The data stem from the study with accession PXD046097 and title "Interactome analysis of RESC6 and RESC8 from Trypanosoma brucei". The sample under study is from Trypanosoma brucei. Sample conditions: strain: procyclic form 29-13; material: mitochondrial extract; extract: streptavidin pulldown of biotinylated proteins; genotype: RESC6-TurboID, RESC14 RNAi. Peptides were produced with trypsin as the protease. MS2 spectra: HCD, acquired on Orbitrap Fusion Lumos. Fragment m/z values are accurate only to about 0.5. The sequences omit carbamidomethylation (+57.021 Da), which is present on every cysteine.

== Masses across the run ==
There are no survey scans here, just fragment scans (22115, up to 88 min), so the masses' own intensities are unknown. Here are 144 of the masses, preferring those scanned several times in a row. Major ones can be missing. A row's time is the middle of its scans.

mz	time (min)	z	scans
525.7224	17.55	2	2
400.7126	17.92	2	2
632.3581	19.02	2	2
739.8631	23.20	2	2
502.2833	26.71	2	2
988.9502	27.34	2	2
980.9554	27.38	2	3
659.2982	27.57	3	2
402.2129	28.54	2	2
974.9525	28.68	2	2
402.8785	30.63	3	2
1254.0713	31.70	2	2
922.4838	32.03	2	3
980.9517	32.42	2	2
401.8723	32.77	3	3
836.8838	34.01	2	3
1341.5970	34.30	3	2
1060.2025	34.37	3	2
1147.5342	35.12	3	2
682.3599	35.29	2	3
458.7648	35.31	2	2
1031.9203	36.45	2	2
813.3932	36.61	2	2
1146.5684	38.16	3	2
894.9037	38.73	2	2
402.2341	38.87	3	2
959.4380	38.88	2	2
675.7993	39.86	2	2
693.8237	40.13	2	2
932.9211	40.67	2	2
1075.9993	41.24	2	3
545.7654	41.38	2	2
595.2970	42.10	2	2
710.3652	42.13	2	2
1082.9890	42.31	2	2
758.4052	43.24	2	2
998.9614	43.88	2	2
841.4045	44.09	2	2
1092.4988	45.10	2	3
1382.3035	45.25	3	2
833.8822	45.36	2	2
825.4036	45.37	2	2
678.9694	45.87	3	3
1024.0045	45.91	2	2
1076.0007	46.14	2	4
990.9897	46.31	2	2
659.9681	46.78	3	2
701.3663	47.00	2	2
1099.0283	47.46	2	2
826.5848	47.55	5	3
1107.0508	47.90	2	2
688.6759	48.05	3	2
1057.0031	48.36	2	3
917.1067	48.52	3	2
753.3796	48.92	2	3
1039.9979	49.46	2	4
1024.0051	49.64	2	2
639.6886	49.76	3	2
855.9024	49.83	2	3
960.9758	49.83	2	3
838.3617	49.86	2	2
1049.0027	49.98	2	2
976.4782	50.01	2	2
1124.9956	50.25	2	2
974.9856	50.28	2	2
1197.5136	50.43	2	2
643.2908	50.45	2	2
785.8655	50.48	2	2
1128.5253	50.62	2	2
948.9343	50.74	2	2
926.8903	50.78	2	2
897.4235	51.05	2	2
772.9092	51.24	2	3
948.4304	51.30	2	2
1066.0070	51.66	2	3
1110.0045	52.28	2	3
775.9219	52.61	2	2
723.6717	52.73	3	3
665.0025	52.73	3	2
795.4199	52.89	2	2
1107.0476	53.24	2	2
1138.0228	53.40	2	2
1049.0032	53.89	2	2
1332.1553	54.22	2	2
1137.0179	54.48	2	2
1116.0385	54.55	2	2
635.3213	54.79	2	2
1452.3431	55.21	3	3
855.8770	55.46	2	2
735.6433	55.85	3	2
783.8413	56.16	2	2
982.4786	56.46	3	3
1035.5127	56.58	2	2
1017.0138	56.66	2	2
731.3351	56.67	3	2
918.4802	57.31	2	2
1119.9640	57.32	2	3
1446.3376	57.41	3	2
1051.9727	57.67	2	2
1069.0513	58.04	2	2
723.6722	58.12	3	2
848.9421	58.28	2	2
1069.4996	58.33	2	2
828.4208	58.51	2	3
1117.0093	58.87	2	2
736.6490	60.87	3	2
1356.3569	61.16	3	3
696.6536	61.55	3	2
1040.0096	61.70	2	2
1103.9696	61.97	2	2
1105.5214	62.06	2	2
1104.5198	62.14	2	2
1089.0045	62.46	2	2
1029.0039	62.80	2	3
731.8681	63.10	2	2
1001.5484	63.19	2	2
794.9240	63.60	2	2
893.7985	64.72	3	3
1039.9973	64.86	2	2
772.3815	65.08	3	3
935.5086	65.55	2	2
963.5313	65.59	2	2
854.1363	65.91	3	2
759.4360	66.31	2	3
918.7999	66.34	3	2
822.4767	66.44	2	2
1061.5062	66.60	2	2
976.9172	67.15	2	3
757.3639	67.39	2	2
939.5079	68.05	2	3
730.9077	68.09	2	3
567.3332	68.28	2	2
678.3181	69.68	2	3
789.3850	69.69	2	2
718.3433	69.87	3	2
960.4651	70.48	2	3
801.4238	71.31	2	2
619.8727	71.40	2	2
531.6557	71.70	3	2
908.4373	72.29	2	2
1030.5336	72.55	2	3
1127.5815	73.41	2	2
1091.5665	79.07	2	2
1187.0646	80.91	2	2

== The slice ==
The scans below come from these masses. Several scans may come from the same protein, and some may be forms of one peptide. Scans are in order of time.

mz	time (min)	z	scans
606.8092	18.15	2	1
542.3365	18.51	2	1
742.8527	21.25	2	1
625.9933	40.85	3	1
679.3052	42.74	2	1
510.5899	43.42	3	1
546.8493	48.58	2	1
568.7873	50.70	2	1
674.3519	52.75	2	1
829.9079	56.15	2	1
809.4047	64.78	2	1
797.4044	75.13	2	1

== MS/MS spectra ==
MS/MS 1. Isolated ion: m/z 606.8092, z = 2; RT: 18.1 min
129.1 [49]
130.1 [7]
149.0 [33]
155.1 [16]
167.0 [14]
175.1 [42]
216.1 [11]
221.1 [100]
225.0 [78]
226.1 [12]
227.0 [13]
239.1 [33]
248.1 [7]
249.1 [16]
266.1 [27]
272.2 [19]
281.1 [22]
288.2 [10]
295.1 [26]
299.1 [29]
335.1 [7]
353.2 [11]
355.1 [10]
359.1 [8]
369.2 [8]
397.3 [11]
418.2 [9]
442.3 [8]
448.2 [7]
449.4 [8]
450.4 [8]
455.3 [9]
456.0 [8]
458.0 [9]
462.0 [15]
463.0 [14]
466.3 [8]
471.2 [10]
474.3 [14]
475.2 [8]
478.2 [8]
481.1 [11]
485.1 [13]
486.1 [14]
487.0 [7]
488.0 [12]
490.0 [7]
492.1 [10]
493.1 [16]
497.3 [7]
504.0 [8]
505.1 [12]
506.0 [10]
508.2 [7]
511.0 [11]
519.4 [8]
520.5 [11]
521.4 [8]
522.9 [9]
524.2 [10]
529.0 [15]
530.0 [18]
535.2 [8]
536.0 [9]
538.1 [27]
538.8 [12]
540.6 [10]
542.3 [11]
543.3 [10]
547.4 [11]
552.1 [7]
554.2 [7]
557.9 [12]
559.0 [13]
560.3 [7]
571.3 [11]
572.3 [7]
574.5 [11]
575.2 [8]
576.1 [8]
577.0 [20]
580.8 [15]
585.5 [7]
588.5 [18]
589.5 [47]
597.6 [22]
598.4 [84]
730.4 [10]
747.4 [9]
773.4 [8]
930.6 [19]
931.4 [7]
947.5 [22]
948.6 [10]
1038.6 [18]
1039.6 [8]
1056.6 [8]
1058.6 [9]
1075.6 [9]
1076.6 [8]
Possible sequences:
1. HQSIAEESRR	high
Protein: Uncharacterized protein (Tb10.70.4500, Q38BU1)
Annotated peaks:
- 175.1: y1
- 248.1: b2-18
- 249.1: b2-17
- 266.1: b2
- 335.1: b3-18
- 353.2: b3
- 418.2: y3
- 448.2: b4-18
- 449.4: b4-17
- 466.3: b4
- 474.3: y8(2+)
- 519.4: b5-18
- 547.4: y4
- 730.4: y6-17
- 747.4: y6
- 947.5: y8
- 948.6: y8+i
- 1038.6: b9
- 1039.6: b9+i
- 1058.6: y9-17
- 1075.6: y9

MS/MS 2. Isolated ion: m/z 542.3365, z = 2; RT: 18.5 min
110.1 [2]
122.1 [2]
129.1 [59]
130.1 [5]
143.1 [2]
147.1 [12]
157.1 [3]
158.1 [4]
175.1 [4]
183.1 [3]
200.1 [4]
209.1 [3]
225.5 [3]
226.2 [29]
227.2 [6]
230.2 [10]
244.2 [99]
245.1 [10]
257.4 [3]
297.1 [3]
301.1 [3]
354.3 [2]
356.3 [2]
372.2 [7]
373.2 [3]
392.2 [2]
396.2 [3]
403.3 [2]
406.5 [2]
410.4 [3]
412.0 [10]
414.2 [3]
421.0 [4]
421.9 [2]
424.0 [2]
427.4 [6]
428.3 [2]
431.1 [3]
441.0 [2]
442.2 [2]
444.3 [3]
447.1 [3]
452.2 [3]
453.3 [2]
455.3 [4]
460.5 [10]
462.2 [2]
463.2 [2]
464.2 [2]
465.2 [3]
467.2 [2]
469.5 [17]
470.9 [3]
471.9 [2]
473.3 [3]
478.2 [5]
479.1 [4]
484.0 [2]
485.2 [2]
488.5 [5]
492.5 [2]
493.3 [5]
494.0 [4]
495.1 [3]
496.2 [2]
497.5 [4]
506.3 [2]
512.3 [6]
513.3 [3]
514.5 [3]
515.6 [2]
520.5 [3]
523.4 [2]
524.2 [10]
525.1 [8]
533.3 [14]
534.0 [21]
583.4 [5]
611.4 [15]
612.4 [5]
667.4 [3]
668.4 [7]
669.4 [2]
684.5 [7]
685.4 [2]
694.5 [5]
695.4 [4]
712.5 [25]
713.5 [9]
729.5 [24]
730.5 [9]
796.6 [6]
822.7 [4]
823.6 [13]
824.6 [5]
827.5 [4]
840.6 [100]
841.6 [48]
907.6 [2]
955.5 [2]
Possible sequences:
1. QDRLAVLLR	fairly high
Protein: Uncharacterized protein (Tb11.01.3730, Q382Z2)
Annotated peaks:
- 175.1: y1
- 226.2: b2-18
- 244.2: b2
- 372.2: a3
- 469.5: y8-18(2+)
- 533.3: precursor-18(2+)
- 684.5: y6
- 685.4: y6+i
- 796.6: b7
- 823.6: y7-17
- 824.6: y7-17+i
- 840.6: y7
- 841.6: y7+i
- 955.5: y8

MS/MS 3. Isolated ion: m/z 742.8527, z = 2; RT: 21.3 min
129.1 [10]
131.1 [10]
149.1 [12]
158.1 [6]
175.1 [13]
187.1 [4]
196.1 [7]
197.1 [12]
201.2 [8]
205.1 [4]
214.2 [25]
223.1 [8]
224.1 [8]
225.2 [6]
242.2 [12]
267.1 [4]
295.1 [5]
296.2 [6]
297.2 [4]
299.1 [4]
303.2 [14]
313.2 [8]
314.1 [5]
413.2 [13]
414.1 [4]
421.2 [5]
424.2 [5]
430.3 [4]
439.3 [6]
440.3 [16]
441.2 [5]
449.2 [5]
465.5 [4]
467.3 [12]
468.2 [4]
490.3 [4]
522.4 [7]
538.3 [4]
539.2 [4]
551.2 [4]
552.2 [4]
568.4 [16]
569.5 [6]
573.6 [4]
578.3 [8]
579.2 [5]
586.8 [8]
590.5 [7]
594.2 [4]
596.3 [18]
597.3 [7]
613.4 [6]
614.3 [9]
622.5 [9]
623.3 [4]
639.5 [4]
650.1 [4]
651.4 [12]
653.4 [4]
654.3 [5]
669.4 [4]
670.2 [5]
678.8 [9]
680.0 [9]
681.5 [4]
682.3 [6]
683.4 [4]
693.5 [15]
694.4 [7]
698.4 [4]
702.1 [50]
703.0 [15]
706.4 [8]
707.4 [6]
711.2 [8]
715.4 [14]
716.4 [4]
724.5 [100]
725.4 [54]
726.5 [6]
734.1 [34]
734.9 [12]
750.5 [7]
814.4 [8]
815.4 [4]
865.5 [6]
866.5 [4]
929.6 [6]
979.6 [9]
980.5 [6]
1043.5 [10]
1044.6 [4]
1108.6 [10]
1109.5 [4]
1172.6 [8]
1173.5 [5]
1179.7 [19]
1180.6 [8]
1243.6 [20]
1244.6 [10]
Possible sequences:
1. QLAENDVM(ox)QHQR	high
Protein: Uncharacterized protein (Tb10.406.0510, Q389T7)
Annotated peaks:
- 175.1: y1
- 214.2: a2
- 242.2: b2
- 295.1: b3-18
- 296.2: b3-17
- 303.2: y2
- 313.2: b3
- 424.2: b4-18
- 440.3: y3
- 441.2: y3+i
- 538.3: b5-18
- 539.2: b5-17
- 568.4: y4
- 569.5: y4+i
- 586.8: y9(2+)
- 622.5: y10(2+)
- 653.4: b6-18
- 654.3: b6-17
- 698.4: y5-17
- 715.4: y5
- 716.4: y5+i
- 734.1: precursor-18(2+)
- 814.4: y6
- 815.4: y6+i
- 929.6: y7
- 1043.5: y8
- 1044.6: y8+i
- 1172.6: y9
- 1173.5: y9+i
- 1243.6: y10
- 1244.6: y10+i

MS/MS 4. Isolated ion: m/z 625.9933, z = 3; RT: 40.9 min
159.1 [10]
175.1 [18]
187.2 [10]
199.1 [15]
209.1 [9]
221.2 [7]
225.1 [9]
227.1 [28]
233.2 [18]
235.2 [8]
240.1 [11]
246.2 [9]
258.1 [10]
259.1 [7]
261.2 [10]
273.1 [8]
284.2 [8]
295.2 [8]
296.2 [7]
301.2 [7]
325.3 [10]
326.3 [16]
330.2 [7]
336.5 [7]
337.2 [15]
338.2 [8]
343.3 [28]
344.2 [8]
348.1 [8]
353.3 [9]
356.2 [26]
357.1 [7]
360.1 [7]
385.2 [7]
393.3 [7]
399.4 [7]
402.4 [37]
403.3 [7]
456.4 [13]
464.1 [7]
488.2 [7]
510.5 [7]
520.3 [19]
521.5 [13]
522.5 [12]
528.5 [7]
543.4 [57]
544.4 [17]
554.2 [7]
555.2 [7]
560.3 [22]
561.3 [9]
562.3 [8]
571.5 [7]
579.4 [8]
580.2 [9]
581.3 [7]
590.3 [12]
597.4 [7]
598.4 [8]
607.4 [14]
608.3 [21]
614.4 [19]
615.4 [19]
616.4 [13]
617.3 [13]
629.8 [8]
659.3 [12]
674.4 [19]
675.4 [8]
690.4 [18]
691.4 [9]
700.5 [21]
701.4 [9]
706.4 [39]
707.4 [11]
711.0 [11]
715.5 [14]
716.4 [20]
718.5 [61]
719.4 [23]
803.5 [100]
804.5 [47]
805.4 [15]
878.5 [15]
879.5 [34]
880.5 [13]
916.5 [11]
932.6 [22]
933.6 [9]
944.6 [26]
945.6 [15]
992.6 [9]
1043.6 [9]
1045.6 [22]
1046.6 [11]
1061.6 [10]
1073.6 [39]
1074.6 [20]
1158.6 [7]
Possible sequences:
1. YRVTPTPEEPYSLPAR	high
Protein: Uncharacterized protein (Tb07.5F10.840, Q57UM3)
Annotated peaks:
- 175.1: y1
- 246.2: y2
- 325.3: y3-18
- 326.3: y3-17
- 343.3: y3
- 402.4: y7(2+)
- 456.4: y4
- 520.3: b4
- 528.5: b9-18(2+)
- 543.4: y5
- 544.4: y5+i
- 690.4: a6
- 700.5: b6-18
- 706.4: y6
- 707.4: y6+i
- 711.0: b12(2+)
- 718.5: b6
- 719.4: b6+i
- 803.5: y7
- 804.5: y7+i
- 932.6: y8
- 933.6: y8+i
- 944.6: b8
- 945.6: b8+i
- 1061.6: y9
- 1073.6: b9
- 1074.6: b9+i
- 1158.6: y10

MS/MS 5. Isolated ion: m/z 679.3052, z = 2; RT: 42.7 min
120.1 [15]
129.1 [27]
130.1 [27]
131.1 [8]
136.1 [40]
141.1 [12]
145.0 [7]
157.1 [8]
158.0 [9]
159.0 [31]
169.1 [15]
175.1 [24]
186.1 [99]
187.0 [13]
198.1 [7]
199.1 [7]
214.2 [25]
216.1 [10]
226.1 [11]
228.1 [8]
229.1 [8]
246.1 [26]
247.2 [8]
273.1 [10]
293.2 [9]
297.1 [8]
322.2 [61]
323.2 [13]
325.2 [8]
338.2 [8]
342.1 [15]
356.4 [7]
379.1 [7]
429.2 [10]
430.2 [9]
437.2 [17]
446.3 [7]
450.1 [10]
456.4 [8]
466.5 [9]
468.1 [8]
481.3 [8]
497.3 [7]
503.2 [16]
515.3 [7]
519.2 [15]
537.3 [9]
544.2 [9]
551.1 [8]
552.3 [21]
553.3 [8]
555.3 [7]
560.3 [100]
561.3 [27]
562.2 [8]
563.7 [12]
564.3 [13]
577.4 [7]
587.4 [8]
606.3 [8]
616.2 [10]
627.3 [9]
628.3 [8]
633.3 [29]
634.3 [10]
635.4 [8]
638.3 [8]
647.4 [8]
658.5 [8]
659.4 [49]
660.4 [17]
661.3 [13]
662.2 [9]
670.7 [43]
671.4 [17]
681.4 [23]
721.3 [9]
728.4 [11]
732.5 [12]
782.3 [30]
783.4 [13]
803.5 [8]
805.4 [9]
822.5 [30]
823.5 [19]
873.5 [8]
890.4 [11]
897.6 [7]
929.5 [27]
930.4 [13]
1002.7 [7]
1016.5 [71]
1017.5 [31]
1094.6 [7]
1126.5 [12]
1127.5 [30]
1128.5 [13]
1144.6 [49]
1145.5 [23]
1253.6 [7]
Possible sequences:
1. NVQSFTEDDFR	high
Protein: Uncharacterized protein (Tb03.25B21.30, Q57XK5)
Annotated peaks:
- 120.1: F immonium
- 157.1: y1-18
- 175.1: y1
- 186.1: a2
- 214.2: b2
- 322.2: y2
- 325.2: b3-17
- 342.1: b3
- 429.2: b4
- 437.2: y3
- 456.4: y7-18(2+)
- 552.3: y4
- 553.3: y4+i
- 659.4: b6-18
- 670.7: precursor-18(2+)
- 681.4: y5
- 782.3: y6
- 783.4: y6+i
- 929.5: y7
- 930.4: y7+i
- 1016.5: y8
- 1017.5: y8+i
- 1126.5: y9-18
- 1127.5: y9-17
- 1128.5: y9-17+i
- 1144.6: y9
- 1145.5: y9+i

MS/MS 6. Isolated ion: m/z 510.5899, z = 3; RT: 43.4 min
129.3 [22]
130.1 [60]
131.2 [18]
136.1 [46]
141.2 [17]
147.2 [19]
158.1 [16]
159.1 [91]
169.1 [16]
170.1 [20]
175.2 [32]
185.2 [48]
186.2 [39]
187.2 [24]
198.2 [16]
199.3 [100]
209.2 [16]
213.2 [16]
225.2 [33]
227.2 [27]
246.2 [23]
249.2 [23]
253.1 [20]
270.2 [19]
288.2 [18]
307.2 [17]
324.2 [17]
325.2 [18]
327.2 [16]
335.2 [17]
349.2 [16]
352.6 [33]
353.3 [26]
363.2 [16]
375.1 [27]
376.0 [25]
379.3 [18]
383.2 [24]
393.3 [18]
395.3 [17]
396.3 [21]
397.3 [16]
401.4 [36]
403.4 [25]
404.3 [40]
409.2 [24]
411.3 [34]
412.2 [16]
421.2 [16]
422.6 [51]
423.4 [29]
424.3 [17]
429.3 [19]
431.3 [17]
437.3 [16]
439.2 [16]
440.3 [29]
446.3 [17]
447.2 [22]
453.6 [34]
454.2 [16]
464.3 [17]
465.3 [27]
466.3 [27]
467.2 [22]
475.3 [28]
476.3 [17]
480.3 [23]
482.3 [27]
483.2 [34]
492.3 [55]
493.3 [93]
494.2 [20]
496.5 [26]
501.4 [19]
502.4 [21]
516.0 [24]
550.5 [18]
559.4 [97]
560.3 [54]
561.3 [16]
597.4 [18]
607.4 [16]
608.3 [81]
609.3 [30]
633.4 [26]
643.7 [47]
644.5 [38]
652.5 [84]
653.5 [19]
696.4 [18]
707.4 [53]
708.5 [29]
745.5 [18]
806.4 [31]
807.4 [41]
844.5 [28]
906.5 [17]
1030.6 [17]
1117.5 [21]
Possible sequences:
1. LLWSADHVVCSSR	high
Protein: Uncharacterized protein (Tb03.25B21.30, Q57XK5)
Annotated peaks:
- 158.1: y1-17
- 159.1: W immonium
- 175.2: y1
- 199.3: a2
- 209.2: b2-18
- 227.2: b2
- 349.2: y3
- 395.3: b3-18
- 422.6: y7(2+)
- 480.3: y8(2+)
- 482.3: b4-18
- 516.0: y9(2+)
- 559.4: y10(2+)
- 608.3: y5
- 609.3: y5+i
- 652.5: y11(2+)
- 707.4: y6
- 708.5: y6+i
- 844.5: y7
- 1030.6: y9
- 1117.5: y10

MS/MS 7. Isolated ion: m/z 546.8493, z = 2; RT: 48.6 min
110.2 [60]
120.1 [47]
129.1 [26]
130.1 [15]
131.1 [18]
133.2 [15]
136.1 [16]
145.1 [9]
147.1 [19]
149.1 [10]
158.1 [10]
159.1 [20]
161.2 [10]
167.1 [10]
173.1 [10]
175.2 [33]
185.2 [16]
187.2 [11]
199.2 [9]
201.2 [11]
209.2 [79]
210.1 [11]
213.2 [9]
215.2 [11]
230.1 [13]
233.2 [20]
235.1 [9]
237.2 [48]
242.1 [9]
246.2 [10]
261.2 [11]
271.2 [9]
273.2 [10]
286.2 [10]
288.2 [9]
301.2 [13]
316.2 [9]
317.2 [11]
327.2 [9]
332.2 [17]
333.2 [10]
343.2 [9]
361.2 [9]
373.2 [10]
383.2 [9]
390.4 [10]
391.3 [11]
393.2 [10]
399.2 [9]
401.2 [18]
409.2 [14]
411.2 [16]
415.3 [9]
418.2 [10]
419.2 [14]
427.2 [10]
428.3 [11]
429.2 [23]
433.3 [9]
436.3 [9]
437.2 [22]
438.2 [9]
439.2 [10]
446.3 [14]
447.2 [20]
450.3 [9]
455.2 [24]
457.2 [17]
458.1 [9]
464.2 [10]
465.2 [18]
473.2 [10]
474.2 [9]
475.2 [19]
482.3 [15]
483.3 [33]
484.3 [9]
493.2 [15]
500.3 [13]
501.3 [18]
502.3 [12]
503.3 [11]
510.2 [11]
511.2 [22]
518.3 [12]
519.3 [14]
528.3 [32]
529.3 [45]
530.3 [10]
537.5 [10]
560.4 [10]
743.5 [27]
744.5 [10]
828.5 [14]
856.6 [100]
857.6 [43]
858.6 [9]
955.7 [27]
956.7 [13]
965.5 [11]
Possible sequences:
1. HVLGATLLLR	high
Protein: Uncharacterized protein (Tb03.25B21.30, Q57XK5)
Annotated peaks:
- 158.1: y1-17
- 175.2: y1
- 209.2: a2
- 237.2: b2
- 271.2: y2-17
- 288.2: y2
- 332.2: b3-18
- 743.5: y7
- 744.5: y7+i
- 856.6: y8
- 857.6: y8+i
- 955.7: y9
- 956.7: y9+i

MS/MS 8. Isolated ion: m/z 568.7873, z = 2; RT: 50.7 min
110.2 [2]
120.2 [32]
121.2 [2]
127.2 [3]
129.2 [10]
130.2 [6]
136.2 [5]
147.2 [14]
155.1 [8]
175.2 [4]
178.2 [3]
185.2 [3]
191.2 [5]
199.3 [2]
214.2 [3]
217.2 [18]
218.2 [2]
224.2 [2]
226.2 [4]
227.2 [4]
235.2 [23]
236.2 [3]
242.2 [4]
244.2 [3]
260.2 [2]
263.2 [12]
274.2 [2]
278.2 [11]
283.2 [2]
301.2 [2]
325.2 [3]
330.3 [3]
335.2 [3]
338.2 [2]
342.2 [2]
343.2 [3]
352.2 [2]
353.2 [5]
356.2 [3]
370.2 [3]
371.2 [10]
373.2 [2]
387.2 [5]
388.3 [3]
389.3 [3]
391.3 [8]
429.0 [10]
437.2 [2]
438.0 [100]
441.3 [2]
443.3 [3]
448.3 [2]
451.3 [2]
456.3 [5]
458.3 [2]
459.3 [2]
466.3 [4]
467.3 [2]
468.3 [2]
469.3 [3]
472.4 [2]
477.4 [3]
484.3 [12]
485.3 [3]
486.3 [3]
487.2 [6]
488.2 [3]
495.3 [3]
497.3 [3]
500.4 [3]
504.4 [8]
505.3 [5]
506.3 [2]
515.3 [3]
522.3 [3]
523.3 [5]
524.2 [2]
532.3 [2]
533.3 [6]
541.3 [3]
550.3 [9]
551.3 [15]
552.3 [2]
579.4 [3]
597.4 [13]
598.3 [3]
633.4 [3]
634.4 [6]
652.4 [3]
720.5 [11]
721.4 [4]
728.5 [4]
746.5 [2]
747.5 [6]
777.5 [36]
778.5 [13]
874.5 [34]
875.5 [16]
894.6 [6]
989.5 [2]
Possible sequences:
1. FDPGSELLMK	high
Protein: Uncharacterized protein (Tb07.5F10.840, Q57UM3)
Annotated peaks:
- 129.2: y1-18
- 147.2: y1
- 235.2: a2
- 260.2: y2-18
- 263.2: b2
- 278.2: y2
- 342.2: b3-18
- 391.3: y3
- 429.0: y8-18(2+)
- 438.0: y8(2+)
- 504.4: y4
- 720.5: y6
- 721.4: y6+i
- 728.5: b7-18
- 746.5: b7
- 777.5: y7
- 778.5: y7+i
- 874.5: y8
- 875.5: y8+i
- 989.5: y9

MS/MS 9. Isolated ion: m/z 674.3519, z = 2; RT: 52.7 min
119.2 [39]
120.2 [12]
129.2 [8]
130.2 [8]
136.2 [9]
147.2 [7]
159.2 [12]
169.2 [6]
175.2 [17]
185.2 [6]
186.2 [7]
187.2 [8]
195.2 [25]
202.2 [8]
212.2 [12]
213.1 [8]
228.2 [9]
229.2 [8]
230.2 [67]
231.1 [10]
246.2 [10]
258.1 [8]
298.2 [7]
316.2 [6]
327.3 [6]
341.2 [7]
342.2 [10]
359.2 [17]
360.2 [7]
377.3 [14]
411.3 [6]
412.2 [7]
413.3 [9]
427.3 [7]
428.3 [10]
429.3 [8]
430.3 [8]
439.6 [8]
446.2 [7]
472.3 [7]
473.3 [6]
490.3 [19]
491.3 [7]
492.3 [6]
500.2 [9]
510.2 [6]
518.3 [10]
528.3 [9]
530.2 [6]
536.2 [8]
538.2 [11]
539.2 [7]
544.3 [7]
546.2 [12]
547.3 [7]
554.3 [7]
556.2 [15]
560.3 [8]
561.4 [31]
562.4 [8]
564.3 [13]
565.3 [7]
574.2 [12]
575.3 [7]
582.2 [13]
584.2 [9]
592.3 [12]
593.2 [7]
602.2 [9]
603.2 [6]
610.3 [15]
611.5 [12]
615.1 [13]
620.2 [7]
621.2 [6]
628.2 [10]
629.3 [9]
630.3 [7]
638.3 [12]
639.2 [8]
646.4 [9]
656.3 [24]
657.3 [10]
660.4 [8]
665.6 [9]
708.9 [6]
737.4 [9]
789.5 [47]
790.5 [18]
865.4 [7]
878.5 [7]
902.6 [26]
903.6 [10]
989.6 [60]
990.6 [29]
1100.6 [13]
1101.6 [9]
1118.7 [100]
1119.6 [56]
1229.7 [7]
Possible sequences:
1. TQESLDLALMAR	high
Protein: Uncharacterized protein (Tb07.5F10.840, Q57UM3)
Annotated peaks:
- 175.2: y1
- 202.2: a2
- 212.2: b2-18
- 228.2: y2-18
- 230.2: b2
- 246.2: y2
- 341.2: b3-18
- 342.2: b3-17
- 359.2: b3
- 377.3: y3
- 428.3: b4-18
- 446.2: b4
- 472.3: y4-18
- 490.3: y4
- 491.3: y4+i
- 544.3: y5-17
- 561.4: y5
- 562.4: y5+i
- 646.4: a6
- 656.3: b6-18
- 665.6: precursor-18(2+)
- 789.5: y7
- 790.5: y7+i
- 902.6: y8
- 903.6: y8+i
- 989.6: y9
- 990.6: y9+i
- 1100.6: y10-18
- 1118.7: y10
- 1119.6: y10+i
- 1229.7: y11-17

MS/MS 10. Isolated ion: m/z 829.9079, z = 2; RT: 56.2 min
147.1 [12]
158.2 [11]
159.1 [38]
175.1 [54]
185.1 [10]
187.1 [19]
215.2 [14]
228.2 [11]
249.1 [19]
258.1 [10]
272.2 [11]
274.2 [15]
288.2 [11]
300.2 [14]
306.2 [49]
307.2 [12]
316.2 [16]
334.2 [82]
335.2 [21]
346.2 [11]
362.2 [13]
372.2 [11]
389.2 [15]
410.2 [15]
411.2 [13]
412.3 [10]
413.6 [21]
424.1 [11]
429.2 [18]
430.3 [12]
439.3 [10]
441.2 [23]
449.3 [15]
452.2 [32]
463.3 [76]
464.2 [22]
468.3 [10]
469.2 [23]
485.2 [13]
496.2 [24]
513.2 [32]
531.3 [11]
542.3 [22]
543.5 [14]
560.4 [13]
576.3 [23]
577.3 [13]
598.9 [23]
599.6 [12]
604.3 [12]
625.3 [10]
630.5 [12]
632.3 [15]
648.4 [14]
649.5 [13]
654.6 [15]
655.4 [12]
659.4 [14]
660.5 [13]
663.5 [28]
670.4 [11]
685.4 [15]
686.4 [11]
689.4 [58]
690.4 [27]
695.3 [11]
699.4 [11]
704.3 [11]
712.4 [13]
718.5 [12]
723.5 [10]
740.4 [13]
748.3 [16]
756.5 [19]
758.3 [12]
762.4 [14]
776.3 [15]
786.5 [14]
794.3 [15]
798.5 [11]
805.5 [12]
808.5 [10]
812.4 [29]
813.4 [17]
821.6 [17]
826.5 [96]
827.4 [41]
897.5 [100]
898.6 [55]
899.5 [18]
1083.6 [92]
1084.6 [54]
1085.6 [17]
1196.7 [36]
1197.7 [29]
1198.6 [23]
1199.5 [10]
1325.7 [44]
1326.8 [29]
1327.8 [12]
Possible sequences:
1. FWELWAHGNELTR	high
Protein: Uncharacterized protein (Tb03.25B21.30, Q57XK5)
Annotated peaks:
- 158.2: y1-17
- 159.1: W immonium
- 175.1: y1
- 306.2: a2
- 316.2: b2-18
- 334.2: b2
- 389.2: y3
- 449.3: y8(2+)
- 463.3: b3
- 464.2: b3+i
- 542.3: y9(2+)
- 576.3: b4
- 598.9: y10(2+)
- 632.3: y5
- 663.5: y11(2+)
- 689.4: y6
- 690.4: y6+i
- 756.5: y12(2+)
- 762.4: b5
- 826.5: y7
- 827.4: y7+i
- 897.5: y8
- 898.6: y8+i
- 1083.6: y9
- 1084.6: y9+i
- 1196.7: y10
- 1197.7: y10+i
- 1325.7: y11
- 1326.8: y11+i

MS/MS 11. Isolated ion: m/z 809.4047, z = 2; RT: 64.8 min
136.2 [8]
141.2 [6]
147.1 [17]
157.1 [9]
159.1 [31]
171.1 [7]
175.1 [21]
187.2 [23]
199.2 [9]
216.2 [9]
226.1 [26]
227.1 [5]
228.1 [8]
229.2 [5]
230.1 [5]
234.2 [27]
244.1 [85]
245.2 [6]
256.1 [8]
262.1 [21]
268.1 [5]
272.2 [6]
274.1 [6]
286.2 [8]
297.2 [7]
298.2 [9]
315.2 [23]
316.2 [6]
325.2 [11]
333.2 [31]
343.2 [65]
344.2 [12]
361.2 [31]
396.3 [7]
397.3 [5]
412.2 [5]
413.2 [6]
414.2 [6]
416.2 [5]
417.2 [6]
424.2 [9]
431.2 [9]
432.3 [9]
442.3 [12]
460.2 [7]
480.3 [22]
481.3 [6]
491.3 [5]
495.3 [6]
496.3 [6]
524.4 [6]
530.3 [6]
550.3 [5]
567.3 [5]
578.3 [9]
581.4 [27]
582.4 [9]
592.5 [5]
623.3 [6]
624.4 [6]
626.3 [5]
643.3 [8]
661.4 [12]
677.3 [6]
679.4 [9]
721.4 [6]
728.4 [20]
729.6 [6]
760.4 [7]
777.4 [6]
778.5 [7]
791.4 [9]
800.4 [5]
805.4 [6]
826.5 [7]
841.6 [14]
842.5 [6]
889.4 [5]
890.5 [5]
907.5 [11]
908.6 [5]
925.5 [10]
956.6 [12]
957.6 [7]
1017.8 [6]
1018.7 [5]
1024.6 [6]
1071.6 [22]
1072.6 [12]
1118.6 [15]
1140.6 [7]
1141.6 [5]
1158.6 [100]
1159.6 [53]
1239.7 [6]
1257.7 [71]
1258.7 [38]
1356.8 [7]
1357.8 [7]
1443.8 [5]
Possible sequences:
1. SSSVVSDDLFTFVSK	high
Protein: Uncharacterized protein (Tb03.25B21.30, Q57XK5)
Annotated peaks:
- 147.1: y1 or a2
- 157.1: b2-18
- 175.1: b2
- 216.2: y2-18
- 234.2: y2
- 244.1: b3-18
- 262.1: b3
- 315.2: y3-18
- 333.2: y3
- 343.2: b4-18
- 361.2: b4
- 442.3: b5-18
- 460.2: b5
- 480.3: y4
- 481.3: y4+i
- 581.4: y5
- 582.4: y5+i
- 728.4: y6
- 729.6: y6+i
- 777.4: b8
- 841.6: y7
- 842.5: y7+i
- 890.5: b9
- 956.6: y8
- 957.6: y8+i
- 1071.6: y9
- 1072.6: y9+i
- 1140.6: y10-18
- 1158.6: y10
- 1159.6: y10+i
- 1239.7: y11-18
- 1257.7: y11
- 1258.7: y11+i
- 1443.8: y13

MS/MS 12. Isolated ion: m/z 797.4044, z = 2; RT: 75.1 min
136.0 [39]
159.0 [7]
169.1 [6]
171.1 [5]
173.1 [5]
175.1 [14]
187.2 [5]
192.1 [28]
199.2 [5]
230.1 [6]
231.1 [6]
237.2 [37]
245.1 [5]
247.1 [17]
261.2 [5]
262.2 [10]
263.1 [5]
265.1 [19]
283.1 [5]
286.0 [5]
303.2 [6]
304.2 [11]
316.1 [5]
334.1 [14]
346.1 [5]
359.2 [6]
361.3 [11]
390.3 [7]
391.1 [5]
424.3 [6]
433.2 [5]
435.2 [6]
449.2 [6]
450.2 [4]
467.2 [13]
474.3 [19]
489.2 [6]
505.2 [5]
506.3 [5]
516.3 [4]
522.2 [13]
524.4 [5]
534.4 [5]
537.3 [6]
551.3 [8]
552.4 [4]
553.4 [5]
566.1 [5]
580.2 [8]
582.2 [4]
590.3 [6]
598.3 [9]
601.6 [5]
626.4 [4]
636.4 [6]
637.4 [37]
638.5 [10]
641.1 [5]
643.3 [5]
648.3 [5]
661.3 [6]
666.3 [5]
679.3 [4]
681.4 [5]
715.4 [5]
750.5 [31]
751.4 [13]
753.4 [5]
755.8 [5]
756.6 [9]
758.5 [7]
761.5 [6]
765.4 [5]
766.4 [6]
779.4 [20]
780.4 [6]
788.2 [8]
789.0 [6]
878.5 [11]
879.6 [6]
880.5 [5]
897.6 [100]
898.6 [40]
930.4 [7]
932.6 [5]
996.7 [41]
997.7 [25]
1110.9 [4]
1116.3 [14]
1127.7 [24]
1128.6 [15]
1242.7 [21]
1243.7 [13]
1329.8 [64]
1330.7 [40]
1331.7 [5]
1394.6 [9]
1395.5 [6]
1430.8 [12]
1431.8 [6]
Possible sequences:
1. YTSDMVFLYLVSR	high
Protein: Uncharacterized protein (Tb10.406.0510, Q389T7)
Annotated peaks:
- 175.1: y1
- 237.2: a2
- 245.1: y2-17
- 247.1: b2-18
- 262.2: y2
- 265.1: b2
- 334.1: b3-18
- 361.3: y3
- 449.2: b4-18
- 467.2: b4
- 474.3: y4
- 580.2: b5-18
- 598.3: b5
- 637.4: y5
- 638.5: y5+i
- 679.3: b6-18
- 750.5: y6
- 751.4: y6+i
- 897.6: y7
- 898.6: y7+i
- 996.7: y8
- 997.7: y8+i
- 1127.7: y9
- 1128.6: y9+i
- 1242.7: y10
- 1243.7: y10+i
- 1329.8: y11
- 1330.7: y11+i
- 1430.8: y12
- 1431.8: y12+i

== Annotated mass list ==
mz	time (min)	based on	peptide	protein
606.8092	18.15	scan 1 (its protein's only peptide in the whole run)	HQSIAEESRR	Uncharacterized protein (Q38BU1) (rests on one peptide)
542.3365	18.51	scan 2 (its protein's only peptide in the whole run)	QDRLAVLLR	Uncharacterized protein (Q382Z2) (rests on one peptide)
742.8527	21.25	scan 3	QLAENDVM(ox)QHQR	Uncharacterized protein (Q389T7)
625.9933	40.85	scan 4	YRVTPTPEEPYSLPAR	Tb07.5F10.840
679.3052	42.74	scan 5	NVQSFTEDDFR	Tb03.25B21.30
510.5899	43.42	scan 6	LLWSADHVVCSSR	Tb03.25B21.30
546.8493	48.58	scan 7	HVLGATLLLR	Tb03.25B21.30
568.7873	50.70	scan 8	FDPGSELLMK	Tb07.5F10.840
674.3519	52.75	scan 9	TQESLDLALMAR	Tb07.5F10.840
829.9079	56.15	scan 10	FWELWAHGNELTR	Tb03.25B21.30
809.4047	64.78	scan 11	SSSVVSDDLFTFVSK	Tb03.25B21.30
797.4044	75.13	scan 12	YTSDMVFLYLVSR	Uncharacterized protein (Q389T7)

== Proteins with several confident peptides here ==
- Scans 3 and 12: 2 peptides of Uncharacterized protein (Tb10.406.0510, Q389T7). These scans cover residues 97-108 and 188-200 of its 326 residues.
- Scans 4, 8 and 9: 3 peptides of Uncharacterized protein (Tb07.5F10.840, Q57UM3). These scans cover residues 120-135, 210-219 and 231-242 of its 1452 residues.
- Scans 5, 6, 7, 10 and 11: 5 peptides of Uncharacterized protein (Tb03.25B21.30, Q57XK5). These scans cover residues 289-298, 458-468, 651-665, 1106-1118 and 1126-1138 of its 1163 residues.